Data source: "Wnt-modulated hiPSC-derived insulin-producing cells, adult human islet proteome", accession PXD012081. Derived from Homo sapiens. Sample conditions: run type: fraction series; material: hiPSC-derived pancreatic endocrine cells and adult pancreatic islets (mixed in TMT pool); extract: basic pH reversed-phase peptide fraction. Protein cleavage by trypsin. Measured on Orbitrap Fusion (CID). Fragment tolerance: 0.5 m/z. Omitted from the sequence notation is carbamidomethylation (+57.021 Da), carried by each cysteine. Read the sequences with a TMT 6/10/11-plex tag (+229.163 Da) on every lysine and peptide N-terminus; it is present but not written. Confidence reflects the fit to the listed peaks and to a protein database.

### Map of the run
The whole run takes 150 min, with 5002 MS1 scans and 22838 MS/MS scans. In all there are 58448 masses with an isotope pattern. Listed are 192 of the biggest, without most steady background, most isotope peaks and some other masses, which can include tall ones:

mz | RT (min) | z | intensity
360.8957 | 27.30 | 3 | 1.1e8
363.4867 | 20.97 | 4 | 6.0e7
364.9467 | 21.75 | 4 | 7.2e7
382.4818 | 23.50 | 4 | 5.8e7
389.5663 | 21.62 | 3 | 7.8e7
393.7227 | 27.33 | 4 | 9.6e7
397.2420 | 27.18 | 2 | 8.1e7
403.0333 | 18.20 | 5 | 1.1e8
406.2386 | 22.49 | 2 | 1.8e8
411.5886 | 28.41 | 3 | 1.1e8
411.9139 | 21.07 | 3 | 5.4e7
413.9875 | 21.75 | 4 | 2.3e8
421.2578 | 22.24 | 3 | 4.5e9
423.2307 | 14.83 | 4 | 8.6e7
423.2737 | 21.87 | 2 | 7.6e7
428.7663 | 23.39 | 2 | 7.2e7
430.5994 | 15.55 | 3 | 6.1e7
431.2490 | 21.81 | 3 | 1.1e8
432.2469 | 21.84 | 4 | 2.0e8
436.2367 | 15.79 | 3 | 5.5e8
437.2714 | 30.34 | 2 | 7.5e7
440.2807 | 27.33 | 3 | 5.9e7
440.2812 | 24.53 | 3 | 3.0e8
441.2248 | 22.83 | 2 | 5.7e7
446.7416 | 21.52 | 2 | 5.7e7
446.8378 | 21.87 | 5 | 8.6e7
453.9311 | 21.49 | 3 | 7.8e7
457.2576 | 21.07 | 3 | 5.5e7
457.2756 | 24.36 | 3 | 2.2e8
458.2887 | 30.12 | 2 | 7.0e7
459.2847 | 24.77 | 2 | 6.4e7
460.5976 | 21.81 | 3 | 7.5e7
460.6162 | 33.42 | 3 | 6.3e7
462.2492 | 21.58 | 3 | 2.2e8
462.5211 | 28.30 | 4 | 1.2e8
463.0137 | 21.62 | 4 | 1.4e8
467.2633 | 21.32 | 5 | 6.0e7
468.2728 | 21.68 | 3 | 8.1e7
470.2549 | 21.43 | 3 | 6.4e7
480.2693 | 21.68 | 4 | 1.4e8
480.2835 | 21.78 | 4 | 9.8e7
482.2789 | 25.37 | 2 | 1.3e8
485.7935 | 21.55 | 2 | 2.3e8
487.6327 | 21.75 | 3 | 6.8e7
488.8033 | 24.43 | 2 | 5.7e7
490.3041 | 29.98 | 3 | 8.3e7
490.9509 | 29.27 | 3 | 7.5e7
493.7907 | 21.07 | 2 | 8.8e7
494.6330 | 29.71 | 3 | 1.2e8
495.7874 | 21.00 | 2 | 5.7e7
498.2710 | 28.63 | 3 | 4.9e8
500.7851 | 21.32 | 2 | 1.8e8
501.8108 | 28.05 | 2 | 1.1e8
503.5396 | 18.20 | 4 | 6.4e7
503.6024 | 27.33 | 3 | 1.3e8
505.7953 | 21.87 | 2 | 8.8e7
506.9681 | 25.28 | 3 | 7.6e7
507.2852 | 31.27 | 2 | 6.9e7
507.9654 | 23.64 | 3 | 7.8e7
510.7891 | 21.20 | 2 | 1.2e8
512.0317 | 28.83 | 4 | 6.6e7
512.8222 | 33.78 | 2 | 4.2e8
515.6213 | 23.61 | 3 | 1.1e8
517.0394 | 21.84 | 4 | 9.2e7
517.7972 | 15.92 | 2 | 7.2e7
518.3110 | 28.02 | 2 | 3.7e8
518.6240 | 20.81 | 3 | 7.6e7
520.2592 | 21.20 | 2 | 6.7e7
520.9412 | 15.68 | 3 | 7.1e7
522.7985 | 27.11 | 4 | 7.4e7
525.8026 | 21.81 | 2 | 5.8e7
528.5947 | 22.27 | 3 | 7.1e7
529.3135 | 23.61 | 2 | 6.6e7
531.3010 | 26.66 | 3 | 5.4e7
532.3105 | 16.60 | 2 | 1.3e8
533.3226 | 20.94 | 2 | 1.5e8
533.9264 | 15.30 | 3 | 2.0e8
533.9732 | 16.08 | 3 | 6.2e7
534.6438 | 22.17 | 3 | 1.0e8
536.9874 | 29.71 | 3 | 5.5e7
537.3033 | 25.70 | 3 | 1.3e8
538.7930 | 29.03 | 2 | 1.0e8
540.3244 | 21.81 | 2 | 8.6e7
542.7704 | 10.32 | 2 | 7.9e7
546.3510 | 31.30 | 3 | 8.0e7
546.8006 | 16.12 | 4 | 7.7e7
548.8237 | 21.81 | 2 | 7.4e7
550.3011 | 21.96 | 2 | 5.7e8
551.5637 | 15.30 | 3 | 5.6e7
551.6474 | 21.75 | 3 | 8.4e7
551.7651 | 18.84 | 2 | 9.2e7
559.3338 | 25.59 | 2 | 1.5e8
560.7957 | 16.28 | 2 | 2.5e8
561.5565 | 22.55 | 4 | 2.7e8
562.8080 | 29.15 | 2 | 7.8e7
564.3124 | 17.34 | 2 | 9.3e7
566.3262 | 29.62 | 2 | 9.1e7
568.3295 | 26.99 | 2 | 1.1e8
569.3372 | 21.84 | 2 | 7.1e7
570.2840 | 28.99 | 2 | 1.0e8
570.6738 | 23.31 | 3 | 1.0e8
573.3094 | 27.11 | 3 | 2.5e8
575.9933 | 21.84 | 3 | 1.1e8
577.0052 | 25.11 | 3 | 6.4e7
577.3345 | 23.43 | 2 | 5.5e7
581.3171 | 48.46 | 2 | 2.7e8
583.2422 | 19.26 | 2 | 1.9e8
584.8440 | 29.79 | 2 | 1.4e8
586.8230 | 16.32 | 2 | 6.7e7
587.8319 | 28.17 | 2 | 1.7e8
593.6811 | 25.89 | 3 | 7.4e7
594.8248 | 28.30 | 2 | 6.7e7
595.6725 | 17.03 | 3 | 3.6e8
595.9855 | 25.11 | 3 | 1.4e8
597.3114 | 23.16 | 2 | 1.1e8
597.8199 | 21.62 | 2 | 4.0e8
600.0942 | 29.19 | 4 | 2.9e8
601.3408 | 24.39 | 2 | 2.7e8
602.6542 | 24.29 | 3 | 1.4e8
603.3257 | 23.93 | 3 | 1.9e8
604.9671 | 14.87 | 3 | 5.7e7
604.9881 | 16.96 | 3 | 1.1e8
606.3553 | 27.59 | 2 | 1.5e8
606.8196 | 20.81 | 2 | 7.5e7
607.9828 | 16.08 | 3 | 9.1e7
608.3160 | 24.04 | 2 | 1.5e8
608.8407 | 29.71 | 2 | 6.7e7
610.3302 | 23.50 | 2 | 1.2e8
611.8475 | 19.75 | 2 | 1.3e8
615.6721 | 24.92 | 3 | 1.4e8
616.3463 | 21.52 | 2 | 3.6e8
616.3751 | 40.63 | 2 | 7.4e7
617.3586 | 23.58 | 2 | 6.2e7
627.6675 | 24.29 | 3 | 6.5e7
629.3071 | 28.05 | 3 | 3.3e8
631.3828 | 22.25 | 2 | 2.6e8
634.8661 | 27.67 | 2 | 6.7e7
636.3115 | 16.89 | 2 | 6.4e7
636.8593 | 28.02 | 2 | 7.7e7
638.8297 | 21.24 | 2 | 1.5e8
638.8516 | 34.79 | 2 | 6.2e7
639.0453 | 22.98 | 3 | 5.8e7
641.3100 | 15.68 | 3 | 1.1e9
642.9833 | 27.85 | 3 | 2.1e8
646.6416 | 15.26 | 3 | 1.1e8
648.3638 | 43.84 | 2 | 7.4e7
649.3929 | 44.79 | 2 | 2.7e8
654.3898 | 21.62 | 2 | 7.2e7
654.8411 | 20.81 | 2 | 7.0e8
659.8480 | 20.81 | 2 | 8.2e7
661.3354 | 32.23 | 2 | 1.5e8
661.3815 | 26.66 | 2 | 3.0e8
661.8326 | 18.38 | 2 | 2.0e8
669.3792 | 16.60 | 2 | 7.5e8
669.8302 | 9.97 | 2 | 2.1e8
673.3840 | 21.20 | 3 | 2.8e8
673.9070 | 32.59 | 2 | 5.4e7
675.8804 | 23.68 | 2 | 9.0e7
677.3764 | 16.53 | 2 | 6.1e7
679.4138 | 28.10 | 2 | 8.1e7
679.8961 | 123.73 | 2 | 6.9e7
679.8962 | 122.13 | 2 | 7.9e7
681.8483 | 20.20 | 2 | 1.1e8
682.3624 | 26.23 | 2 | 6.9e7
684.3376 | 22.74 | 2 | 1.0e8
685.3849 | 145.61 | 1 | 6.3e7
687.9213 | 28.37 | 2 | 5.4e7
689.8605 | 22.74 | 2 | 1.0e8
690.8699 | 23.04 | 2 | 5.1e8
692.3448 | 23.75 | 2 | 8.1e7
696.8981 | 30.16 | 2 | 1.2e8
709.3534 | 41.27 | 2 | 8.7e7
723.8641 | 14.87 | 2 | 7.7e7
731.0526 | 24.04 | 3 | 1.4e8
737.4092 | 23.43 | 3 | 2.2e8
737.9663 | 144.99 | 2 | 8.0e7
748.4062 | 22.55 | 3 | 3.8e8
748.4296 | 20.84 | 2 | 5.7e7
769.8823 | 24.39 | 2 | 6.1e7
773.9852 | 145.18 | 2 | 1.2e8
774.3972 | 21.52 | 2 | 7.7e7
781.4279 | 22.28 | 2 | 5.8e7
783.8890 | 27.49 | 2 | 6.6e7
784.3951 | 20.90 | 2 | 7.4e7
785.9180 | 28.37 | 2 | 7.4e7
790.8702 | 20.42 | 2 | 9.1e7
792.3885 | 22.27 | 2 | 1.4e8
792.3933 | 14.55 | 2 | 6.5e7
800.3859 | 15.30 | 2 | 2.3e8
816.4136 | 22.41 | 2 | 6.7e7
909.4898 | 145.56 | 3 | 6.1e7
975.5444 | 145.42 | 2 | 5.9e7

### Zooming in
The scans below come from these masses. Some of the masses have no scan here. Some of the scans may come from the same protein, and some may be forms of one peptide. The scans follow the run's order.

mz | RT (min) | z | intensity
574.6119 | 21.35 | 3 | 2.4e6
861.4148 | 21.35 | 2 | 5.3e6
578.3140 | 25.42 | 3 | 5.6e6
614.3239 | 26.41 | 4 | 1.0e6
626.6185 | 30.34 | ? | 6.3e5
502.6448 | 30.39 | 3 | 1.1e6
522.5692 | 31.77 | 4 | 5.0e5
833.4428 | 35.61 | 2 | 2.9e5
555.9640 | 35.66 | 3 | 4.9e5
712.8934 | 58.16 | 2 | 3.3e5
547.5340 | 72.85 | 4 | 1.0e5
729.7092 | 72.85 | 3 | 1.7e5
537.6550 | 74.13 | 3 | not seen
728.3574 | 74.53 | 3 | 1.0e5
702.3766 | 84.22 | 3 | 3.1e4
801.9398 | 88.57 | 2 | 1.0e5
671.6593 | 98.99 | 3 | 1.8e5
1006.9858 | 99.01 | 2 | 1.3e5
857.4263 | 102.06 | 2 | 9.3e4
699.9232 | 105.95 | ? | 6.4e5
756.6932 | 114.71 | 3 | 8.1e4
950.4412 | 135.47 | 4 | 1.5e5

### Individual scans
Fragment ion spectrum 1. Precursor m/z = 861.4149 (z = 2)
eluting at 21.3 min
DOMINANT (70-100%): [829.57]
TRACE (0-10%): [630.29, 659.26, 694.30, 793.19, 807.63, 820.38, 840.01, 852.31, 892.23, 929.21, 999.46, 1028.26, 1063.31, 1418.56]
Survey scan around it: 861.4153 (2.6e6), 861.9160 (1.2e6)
Fragment ions: 1028.26: y9 | 694.30: b4 | 1063.31: b8 | 892.23: b6 | 1418.56: b11 | 793.19: b5
Peptide call: TM(+15.99)TDVVGNPEEER
Confidence in the match: 0.90
Source protein: SWI/SNF-related matrix-associated actin-dependent regulator of chromatin subfamily D member 1 (SMARCD1, Q96GM5)

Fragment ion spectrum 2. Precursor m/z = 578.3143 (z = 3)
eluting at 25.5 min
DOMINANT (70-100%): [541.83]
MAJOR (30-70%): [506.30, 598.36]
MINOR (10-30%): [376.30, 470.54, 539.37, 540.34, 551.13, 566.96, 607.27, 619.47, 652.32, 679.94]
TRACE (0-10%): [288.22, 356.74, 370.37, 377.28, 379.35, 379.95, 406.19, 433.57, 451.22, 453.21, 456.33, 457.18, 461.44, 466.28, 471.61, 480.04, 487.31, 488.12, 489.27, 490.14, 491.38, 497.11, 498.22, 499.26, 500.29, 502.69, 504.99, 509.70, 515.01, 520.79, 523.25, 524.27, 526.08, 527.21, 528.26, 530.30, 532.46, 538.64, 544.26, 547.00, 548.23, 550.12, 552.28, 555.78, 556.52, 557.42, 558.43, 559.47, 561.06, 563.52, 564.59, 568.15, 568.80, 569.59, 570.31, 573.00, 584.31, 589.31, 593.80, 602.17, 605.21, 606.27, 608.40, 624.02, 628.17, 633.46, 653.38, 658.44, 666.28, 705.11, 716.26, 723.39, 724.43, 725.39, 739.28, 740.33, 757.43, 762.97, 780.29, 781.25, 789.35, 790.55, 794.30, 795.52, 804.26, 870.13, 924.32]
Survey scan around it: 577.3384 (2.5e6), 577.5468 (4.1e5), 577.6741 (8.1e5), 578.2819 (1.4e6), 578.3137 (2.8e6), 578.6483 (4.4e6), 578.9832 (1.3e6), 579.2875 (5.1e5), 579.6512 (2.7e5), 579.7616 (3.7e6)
Fragment ions: 539.37: y2 | 470.54: b6++ | 376.30: y1 | 652.32: y3 | 723.39: y4 | 584.31: b3-H2O | 487.31: b2
Peptide call: QEDHAEAALYK
Confidence in the match: 0.99
Source protein: Mast/stem cell growth factor receptor Kit (KIT, P10721)

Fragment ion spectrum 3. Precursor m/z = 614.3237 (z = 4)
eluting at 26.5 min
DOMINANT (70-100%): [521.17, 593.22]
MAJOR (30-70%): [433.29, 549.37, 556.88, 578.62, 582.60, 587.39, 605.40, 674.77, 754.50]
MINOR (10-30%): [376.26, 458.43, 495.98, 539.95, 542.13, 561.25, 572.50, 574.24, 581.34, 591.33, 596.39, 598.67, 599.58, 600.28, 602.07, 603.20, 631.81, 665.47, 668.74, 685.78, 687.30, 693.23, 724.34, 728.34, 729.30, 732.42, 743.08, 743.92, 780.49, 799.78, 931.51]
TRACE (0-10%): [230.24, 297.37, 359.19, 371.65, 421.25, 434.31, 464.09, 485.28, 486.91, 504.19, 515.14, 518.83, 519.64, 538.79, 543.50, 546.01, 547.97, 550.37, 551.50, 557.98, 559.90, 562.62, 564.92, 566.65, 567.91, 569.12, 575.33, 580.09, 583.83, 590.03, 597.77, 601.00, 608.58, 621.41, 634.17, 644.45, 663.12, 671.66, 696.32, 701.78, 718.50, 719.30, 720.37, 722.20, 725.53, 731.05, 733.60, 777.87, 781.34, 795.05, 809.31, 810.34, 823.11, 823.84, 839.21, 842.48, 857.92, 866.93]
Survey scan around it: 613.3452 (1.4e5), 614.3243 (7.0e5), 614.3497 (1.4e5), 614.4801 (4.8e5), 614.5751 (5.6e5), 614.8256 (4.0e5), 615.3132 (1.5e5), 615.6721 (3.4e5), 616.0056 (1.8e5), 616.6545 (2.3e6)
Fragment ions: 593.22: y3 | 674.77: b13+++ | 605.40: b7++ | 556.88: b6++ | 433.29: y2 | 549.37: b10+++ | 578.62: b11+++ | 931.51: b12++ | 542.13: y7++ | 376.26: y1 | 297.37: y3++ | 722.20: y4 | 866.93: b11++ | 809.31: y5 | 434.31: y2 isotope | 810.34: y5 isotope
Peptide call: THTGEKPYICSECGK
Confidence in the match: 0.95
Source protein: Zinc finger protein 614 (ZNF614, Q8N883) (or a close relative)

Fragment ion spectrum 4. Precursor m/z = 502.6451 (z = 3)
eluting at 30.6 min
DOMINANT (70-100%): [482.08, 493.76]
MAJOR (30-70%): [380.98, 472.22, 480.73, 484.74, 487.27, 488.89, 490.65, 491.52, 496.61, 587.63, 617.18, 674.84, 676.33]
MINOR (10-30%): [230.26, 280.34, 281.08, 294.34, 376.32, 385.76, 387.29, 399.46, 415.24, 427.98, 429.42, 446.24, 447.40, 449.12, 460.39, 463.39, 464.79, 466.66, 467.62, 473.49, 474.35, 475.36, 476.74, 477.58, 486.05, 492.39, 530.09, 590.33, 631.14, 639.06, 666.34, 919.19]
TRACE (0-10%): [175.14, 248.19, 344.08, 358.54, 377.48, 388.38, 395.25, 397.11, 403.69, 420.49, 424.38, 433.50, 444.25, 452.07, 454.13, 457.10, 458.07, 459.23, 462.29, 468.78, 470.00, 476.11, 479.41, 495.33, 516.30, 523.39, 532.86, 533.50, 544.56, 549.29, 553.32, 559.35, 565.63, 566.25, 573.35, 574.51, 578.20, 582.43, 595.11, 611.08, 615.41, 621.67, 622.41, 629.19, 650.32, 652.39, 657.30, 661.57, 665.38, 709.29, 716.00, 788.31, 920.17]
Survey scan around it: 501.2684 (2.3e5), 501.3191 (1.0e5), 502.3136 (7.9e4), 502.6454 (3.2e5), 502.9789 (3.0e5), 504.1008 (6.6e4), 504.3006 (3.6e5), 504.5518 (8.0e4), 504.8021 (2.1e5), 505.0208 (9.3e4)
Fragment ions: 587.63: b1 or b7++ | 496.61: y4 | 631.14: b8++ | 294.34: b1++ | 477.58: b5++ | 460.39: y9++ | 427.98: b4++ | 399.46: b3++ | 553.32: y5 | 652.39: y6 | 175.14: y1 | 479.41: y4-NH3
Peptide call: KPLGVGYSAR
Confidence in the match: 0.90
Source protein: Exonuclease 3'-5' domain-containing protein 2 (EXD2, Q9NVH0)

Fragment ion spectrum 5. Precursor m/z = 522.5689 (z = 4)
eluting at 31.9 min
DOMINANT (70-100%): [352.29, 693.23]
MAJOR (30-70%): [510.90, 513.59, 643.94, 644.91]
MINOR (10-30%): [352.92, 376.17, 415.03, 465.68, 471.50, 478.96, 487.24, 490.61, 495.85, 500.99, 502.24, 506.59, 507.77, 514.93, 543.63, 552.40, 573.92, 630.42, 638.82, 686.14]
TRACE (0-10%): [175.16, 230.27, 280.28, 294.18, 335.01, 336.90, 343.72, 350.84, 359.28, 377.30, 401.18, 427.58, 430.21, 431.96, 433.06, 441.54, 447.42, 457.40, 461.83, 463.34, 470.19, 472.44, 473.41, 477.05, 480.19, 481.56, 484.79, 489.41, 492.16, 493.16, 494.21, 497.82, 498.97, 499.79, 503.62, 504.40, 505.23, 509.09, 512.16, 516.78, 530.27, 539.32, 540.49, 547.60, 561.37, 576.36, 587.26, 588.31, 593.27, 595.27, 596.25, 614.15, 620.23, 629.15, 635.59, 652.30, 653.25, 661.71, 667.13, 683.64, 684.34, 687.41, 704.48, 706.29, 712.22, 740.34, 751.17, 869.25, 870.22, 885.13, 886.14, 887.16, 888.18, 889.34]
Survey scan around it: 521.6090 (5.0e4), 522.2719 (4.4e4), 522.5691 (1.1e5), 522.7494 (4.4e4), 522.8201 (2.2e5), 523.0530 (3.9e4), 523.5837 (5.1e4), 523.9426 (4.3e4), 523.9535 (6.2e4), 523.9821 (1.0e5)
Fragment ions: 693.23: b9++ | 352.29: y4++ | 514.93: b5++ | 502.24: y7++ | 415.03: b3++ | 630.42: y10++ | 543.63: b6++ | 573.92: y9++ | 471.50: b4++ | 175.16: y1
Peptide call: KLQLSGPSDGNKR
Confidence in the match: 0.98
Source protein: Protein FAM171A2 (FAM171A2, A8MVW0)

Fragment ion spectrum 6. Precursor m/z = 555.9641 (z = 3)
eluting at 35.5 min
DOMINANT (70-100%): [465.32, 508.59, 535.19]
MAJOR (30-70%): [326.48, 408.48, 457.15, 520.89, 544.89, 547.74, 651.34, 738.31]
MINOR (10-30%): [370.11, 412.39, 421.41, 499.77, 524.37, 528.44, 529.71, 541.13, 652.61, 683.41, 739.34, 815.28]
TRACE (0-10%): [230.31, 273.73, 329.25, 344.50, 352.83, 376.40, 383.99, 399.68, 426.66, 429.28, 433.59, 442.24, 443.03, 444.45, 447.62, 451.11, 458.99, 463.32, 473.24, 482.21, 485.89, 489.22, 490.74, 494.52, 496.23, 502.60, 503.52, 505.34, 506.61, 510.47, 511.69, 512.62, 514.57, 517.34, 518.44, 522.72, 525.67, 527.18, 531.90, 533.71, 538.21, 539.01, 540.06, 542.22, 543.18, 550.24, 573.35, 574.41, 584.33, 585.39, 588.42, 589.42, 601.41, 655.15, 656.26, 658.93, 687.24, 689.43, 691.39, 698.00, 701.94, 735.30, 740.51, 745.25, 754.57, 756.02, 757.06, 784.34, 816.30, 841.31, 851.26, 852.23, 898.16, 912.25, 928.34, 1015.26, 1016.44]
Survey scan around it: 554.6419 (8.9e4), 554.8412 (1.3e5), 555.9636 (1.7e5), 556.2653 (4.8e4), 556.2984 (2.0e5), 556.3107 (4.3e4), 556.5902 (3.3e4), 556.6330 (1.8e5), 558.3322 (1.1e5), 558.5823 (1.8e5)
Fragment ions: 508.59: b7++ | 651.34: y6 | 457.15: y4 | 738.31: y7 | 547.74: y10++ or b8-H2O++ | 326.48: y6++ | 739.34: y7 isotope | 815.28: b5 | 370.11: y7++ | 573.35: b3 | 816.30: b5 isotope | 928.34: b6 | 687.24: b4 | 574.41: b3 isotope
Peptide call: DVENQLSPPQGPR
Confidence in the match: 0.99
Source protein: Immunoglobulin superfamily DCC subclass member 3 (IGDCC3, Q8IVU1)

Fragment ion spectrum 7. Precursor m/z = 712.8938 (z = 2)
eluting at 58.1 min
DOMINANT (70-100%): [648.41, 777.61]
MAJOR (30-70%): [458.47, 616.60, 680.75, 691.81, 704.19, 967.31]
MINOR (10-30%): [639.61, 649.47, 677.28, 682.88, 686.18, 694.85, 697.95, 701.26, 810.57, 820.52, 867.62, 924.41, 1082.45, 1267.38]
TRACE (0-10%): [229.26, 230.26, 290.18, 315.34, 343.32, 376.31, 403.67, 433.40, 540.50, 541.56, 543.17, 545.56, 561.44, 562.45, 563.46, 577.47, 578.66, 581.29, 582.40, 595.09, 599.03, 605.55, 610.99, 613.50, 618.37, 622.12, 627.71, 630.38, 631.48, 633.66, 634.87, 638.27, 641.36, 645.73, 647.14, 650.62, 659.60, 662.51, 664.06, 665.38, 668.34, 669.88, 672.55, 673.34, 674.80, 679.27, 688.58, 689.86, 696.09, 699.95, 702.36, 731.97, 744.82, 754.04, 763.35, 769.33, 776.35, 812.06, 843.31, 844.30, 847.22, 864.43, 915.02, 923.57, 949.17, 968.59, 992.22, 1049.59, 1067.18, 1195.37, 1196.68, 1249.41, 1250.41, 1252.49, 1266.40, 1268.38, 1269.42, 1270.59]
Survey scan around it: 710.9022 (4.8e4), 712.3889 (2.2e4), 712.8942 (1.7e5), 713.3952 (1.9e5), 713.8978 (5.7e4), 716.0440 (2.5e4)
Fragment ions: 777.61: b5 | 648.41: y4 | 458.47: b2 | 704.19: prec-H2O++ | 967.31: y7 | 1082.45: y8 | 820.52: y6 | 649.47: y4 isotope | 605.55: b3 | 662.51: b4 | 433.40: y2 | 343.32: b1 | 376.31: y1 | 561.44: y3 | 864.43: b6 | 315.34: a1 | 1049.59: b8 | 577.47: a3 | 630.38: y4-H2O | 562.45: y3 isotope
Peptide call: LDFGN(+0.98)SQGK
Confidence in the match: 0.99
Source protein: Gamma-glutamylcyclotransferase (GGCT, O75223)

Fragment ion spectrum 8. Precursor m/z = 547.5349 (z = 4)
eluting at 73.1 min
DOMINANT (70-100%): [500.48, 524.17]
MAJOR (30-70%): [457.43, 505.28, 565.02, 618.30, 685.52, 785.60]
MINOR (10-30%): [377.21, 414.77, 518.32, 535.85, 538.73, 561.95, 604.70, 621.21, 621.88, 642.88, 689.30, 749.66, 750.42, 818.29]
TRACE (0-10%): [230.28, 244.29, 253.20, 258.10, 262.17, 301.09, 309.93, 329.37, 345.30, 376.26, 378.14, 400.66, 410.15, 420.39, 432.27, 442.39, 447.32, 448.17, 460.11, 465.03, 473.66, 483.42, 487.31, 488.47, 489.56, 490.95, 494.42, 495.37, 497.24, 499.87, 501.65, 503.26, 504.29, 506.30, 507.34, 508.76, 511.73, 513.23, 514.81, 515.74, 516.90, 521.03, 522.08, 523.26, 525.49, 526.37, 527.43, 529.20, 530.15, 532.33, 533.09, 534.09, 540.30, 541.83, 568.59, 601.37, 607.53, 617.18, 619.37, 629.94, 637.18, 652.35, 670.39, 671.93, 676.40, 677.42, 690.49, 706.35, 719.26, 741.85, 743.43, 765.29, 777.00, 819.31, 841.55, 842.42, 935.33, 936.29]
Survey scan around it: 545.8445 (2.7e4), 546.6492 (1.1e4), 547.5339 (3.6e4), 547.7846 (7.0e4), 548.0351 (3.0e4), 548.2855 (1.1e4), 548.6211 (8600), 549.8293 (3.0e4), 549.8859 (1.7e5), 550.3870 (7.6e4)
Fragment ions: 500.48: b11+++ | 524.17: b12+++ | 785.60: y13++ or b12++ | 505.28: y4 | 565.02: b8++ | 685.52: b10++ | 457.43: b10+++ | 618.30: y5 or b4 | 621.21: b9++ | 377.21: y3 | 689.30: y6 | 414.77: b9+++ | 561.95: b13+++ | 642.88: b15+++ | 818.29: y7 | 671.93: b16+++ | 506.30: y4 isotope | 483.42: b7++ | 262.17: y2 | 690.49: y6 isotope | 819.31: y7 isotope | 378.14: y3 isotope
Peptide call: HGGHSFIYLQEALQDSR
Confidence in the match: 0.99
Source protein: E3 ubiquitin-protein ligase TRIM71 (TRIM71, Q2Q1W2)

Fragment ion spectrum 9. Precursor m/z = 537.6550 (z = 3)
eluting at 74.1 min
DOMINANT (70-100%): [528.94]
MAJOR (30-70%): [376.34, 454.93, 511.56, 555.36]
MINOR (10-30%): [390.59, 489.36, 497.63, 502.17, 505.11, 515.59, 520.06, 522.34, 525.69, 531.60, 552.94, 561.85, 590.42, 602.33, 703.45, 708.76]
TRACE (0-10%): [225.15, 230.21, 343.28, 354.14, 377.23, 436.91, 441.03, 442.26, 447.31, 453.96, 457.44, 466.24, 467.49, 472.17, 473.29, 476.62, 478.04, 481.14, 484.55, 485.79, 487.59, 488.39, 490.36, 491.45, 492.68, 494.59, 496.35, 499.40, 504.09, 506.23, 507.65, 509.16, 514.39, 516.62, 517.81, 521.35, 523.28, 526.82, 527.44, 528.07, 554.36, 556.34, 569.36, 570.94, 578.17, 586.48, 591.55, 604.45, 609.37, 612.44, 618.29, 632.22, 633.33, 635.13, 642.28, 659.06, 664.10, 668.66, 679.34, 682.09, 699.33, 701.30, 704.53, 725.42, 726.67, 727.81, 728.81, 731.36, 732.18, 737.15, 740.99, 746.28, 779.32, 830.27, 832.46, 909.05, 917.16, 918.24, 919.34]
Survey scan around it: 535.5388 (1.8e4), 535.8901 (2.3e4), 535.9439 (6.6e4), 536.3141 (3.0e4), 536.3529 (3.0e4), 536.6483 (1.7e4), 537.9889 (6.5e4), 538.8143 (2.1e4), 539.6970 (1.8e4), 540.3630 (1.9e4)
Fragment ions: 528.94: y7++ | 454.93: b6++ | 511.56: b7++ | 376.34: y1 | 555.36: b3 | 590.42: y3 | 552.94: b8-H2O++ | 520.06: y7-H2O++ | 489.36: y2 | 703.45: y4 | 561.85: b8++ | 609.37: b9-H2O++ | 618.29: b9++ | 832.46: y5 | 591.55: y3 isotope | 343.28: b1 | 490.36: y2 isotope | 556.34: b3 isotope | 704.53: y4 isotope | 377.23: y1 isotope
Peptide call: IPDSHEITLK
Confidence in the match: 0.99
Source protein: WD repeat-containing protein 70 (WDR70, Q9NW82)

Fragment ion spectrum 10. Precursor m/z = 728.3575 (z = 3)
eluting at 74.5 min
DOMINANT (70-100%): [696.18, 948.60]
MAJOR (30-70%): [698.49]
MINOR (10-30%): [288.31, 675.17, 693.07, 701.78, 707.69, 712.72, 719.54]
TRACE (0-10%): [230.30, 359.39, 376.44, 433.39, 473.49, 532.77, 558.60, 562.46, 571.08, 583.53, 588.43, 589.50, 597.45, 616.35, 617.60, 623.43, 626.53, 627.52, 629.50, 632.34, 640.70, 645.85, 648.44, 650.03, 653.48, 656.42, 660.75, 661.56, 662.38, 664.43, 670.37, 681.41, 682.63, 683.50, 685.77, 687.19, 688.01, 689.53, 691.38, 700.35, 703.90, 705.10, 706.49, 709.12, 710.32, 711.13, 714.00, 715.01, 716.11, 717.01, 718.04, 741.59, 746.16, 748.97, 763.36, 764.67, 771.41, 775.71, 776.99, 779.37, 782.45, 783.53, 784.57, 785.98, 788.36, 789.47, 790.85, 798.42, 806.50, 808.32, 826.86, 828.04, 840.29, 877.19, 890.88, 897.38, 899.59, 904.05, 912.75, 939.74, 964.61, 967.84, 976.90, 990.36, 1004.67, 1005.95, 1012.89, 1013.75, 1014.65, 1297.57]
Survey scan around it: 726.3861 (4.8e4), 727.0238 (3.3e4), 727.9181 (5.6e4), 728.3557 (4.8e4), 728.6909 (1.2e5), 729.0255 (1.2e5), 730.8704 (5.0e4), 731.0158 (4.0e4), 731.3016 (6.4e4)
Fragment ions: 948.60: b14++ | 698.49: b9++ | 701.78: y6 | 288.31: y2 | 788.36: y7 | 798.42: b11++ | 789.47: y7 isotope | 779.37: b4 | 784.57: y13++
Peptide call: EAWYREESDSLGQDLR
Confidence in the match: 0.99
Source protein: Death-associated protein kinase 3 (DAPK3, O43293)

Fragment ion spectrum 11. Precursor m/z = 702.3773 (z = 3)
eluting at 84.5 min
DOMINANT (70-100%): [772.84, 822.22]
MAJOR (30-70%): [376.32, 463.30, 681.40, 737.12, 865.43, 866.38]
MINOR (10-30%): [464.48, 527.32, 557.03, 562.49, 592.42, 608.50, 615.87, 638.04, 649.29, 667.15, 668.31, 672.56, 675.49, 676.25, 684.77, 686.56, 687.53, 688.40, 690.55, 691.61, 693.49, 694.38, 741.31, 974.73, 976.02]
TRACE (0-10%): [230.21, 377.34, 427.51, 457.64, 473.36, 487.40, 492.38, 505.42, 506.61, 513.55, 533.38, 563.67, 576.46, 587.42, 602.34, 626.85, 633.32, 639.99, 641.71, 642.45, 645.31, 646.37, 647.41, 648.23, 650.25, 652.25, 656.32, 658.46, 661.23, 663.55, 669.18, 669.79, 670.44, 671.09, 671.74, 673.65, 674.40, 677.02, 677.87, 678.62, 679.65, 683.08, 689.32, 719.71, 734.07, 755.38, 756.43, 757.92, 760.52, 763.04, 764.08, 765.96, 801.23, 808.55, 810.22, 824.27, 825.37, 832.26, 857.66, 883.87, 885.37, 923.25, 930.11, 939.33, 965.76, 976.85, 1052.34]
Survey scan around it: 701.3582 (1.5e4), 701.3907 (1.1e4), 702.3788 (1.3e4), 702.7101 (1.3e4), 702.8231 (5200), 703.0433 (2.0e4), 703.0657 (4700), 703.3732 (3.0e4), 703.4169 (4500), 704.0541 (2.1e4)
Fragment ions: 822.22: b13++ | 772.84: b12++ | 681.40: b5 | 865.43: b14++ | 463.30: y2 | 737.12: b11++ | 376.32: y1 | 672.56: b10++ | 562.49: y3 | 464.48: y2 isotope | 608.50: b9++ | 633.32: y4 | 377.34: y1 isotope | 487.40: b3
Peptide call: AADPPELEYQEAVSK
Confidence in the match: 0.90
Source protein: Immunoglobulin superfamily DCC subclass member 3 (IGDCC3, Q8IVU1)

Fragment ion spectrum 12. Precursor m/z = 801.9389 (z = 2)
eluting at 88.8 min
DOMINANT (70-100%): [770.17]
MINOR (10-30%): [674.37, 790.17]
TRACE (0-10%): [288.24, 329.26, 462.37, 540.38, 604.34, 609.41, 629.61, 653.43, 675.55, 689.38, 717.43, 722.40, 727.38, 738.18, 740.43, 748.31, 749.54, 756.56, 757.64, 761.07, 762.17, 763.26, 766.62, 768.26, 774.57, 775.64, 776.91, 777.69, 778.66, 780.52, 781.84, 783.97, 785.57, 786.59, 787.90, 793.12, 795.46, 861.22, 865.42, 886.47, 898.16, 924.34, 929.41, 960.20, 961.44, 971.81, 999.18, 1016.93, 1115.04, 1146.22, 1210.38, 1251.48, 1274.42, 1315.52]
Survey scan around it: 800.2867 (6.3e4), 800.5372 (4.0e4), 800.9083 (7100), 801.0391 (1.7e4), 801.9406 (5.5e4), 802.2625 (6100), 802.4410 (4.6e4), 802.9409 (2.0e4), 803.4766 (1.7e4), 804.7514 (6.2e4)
Fragment ions: 674.37: y6 | 929.41: b6 | 786.59: a5 | 886.47: y8 | 793.12: prec-H2O++ | 717.43: b4 | 288.24: y2 | 675.55: y6 isotope
Peptide call: VM(+15.99)QLPDSGLEIR
Confidence in the match: 0.90
Source protein: Putative segment polarity protein dishevelled homolog DVL1P1 (DVL1P1, P54792) (or a close relative)

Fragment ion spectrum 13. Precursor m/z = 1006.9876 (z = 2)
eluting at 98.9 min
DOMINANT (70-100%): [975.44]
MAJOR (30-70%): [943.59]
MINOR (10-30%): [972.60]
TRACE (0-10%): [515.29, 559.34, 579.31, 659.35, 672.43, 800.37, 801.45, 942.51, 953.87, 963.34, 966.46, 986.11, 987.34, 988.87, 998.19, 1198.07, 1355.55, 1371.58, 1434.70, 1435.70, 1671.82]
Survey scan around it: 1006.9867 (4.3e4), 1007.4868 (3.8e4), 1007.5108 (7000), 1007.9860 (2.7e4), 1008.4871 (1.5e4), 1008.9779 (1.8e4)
Fragment ions: 579.31: y4 | 1434.70: b10 | 559.34: b3 | 672.43: b4
Peptide call: ISELQWSVM(+15.99)DQEM(+15.99)R
Confidence in the match: 0.90
Source protein: Mitotic spindle assembly checkpoint protein MAD1 (MAD1L1, Q9Y6D9)

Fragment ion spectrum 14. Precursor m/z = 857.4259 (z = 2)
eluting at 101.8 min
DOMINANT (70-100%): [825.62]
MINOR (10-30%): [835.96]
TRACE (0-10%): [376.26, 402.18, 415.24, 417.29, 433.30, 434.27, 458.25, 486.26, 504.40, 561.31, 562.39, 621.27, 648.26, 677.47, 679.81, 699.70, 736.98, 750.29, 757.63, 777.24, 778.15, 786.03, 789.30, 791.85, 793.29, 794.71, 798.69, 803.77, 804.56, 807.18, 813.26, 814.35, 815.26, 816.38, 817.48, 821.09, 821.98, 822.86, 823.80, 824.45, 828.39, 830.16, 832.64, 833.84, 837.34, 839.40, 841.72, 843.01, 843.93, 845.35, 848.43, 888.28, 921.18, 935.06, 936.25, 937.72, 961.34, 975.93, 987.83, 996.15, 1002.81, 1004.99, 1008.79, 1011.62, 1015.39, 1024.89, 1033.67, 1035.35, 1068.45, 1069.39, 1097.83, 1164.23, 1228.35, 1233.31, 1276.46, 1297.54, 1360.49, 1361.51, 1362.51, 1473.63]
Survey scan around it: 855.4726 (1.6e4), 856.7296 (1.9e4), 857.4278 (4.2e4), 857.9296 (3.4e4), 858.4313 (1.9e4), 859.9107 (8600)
Fragment ions: 848.43: prec-H2O++ | 817.48: b6 | 750.29: y6 | 1297.54: b10
Peptide call: ANAPSFFM(+15.99)ADELR
Confidence in the match: 0.90
Source protein: PAN2-PAN3 deadenylation complex subunit PAN3 (PAN3, Q58A45)

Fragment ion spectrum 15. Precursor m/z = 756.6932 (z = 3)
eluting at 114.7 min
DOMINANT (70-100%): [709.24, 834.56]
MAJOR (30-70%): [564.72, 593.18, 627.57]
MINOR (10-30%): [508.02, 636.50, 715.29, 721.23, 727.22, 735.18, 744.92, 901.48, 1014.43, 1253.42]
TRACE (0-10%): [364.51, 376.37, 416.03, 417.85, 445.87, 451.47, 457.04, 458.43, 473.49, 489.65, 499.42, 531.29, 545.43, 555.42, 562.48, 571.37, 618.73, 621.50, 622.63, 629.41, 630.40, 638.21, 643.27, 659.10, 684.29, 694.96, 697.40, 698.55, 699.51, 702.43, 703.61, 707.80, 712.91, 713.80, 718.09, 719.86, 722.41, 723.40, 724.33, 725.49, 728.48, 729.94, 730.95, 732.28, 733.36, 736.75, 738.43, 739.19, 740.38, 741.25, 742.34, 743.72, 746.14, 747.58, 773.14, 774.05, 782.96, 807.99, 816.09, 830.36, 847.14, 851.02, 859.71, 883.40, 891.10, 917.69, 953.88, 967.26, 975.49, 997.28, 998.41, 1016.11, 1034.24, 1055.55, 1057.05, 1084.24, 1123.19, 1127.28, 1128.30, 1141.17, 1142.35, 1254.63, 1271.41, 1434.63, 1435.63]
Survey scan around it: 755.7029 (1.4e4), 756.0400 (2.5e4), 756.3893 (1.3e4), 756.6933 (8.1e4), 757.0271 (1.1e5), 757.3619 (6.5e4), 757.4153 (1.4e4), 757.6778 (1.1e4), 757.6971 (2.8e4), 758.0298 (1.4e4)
Fragment ions: 709.24: b11-H2O++ | 627.57: y11++ | 564.72: b8++ | 593.18: b9++ | 715.29: b4 | 508.02: b7++ | 1014.43: b7 | 636.50: b10++ | 901.48: b6 | 721.23: y6 | 774.05: b12++ | 997.28: y8 | 684.29: y12++ | 1434.63: b11 | 722.41: y6 isotope | 830.36: b5 | 883.40: b6-H2O | 998.41: y8 isotope | 1435.63: b11 isotope | 719.86: y13++
Peptide call: LDQEDALLGSYP(+15.99)VDDGCR
Confidence in the match: 0.85
Source protein: Tubulin-folding cofactor B (TBCB, Q99426)

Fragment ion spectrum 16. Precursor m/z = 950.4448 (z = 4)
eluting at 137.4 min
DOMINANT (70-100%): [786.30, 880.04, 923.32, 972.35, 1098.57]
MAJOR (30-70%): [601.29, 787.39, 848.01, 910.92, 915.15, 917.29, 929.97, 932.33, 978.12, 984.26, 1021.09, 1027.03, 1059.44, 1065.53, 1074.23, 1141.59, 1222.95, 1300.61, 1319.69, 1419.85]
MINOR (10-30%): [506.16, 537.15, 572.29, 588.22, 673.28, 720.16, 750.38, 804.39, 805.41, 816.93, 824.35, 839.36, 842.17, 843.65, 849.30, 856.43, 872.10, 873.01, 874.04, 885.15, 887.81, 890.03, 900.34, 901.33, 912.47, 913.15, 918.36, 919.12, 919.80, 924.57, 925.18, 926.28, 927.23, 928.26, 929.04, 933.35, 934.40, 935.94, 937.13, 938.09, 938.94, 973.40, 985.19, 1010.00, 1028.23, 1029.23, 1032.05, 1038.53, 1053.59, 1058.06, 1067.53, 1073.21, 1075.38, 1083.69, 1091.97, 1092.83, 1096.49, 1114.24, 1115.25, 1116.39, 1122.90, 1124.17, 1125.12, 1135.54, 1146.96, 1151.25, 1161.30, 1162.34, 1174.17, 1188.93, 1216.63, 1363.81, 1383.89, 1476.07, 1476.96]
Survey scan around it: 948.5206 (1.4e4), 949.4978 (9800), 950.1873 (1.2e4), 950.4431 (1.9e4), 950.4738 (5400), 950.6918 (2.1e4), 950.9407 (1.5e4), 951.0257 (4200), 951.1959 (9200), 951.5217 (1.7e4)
Fragment ions: -
Peptide call: none found

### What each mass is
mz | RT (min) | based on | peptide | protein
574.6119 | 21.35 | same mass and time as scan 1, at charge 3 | TM(+15.99)TDVVGNPEEER | SMARCD1
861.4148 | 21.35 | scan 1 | TM(+15.99)TDVVGNPEEER | SMARCD1
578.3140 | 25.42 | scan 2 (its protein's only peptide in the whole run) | QEDHAEAALYK | KIT (rests on one peptide)
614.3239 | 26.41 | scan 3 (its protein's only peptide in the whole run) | THTGEKPYICSECGK | ZNF614 (or a close relative) (rests on one peptide)
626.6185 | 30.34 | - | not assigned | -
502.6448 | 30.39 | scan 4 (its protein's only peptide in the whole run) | KPLGVGYSAR | EXD2 (rests on one peptide)
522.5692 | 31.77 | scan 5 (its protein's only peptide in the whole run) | KLQLSGPSDGNKR | FAM171A2 (rests on one peptide)
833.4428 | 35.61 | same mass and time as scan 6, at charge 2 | DVENQLSPPQGPR | IGDCC3
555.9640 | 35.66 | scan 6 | DVENQLSPPQGPR | IGDCC3
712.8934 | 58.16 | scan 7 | LDFGN(+0.98)SQGK | GGCT
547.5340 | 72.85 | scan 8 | HGGHSFIYLQEALQDSR | TRIM71
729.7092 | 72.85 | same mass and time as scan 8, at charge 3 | HGGHSFIYLQEALQDSR | TRIM71
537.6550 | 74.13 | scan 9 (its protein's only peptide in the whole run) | IPDSHEITLK | WDR70 (rests on one peptide)
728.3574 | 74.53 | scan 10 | EAWYREESDSLGQDLR | DAPK3
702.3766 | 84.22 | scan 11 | AADPPELEYQEAVSK | IGDCC3
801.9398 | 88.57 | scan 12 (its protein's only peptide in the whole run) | VM(+15.99)QLPDSGLEIR | DVL1P1 (or a close relative) (rests on one peptide)
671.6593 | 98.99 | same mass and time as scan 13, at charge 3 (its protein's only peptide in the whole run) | ISELQWSVM(+15.99)DQEM(+15.99)R | MAD1L1 (rests on one peptide)
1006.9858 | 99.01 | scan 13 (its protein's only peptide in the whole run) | ISELQWSVM(+15.99)DQEM(+15.99)R | MAD1L1 (rests on one peptide)
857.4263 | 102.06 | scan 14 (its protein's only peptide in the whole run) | ANAPSFFM(+15.99)ADELR | PAN3 (rests on one peptide)
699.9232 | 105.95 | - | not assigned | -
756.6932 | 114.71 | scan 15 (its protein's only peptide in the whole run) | LDQEDALLGSYP(+15.99)VDDGCR | TBCB (rests on one peptide)
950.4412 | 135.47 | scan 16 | not assigned | -

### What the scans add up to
- Scans 6 and 11: 2 peptides of Immunoglobulin superfamily DCC subclass member 3 (IGDCC3, Q8IVU1). These scans cover residues 464-478 and 672-684 of its 814 residues.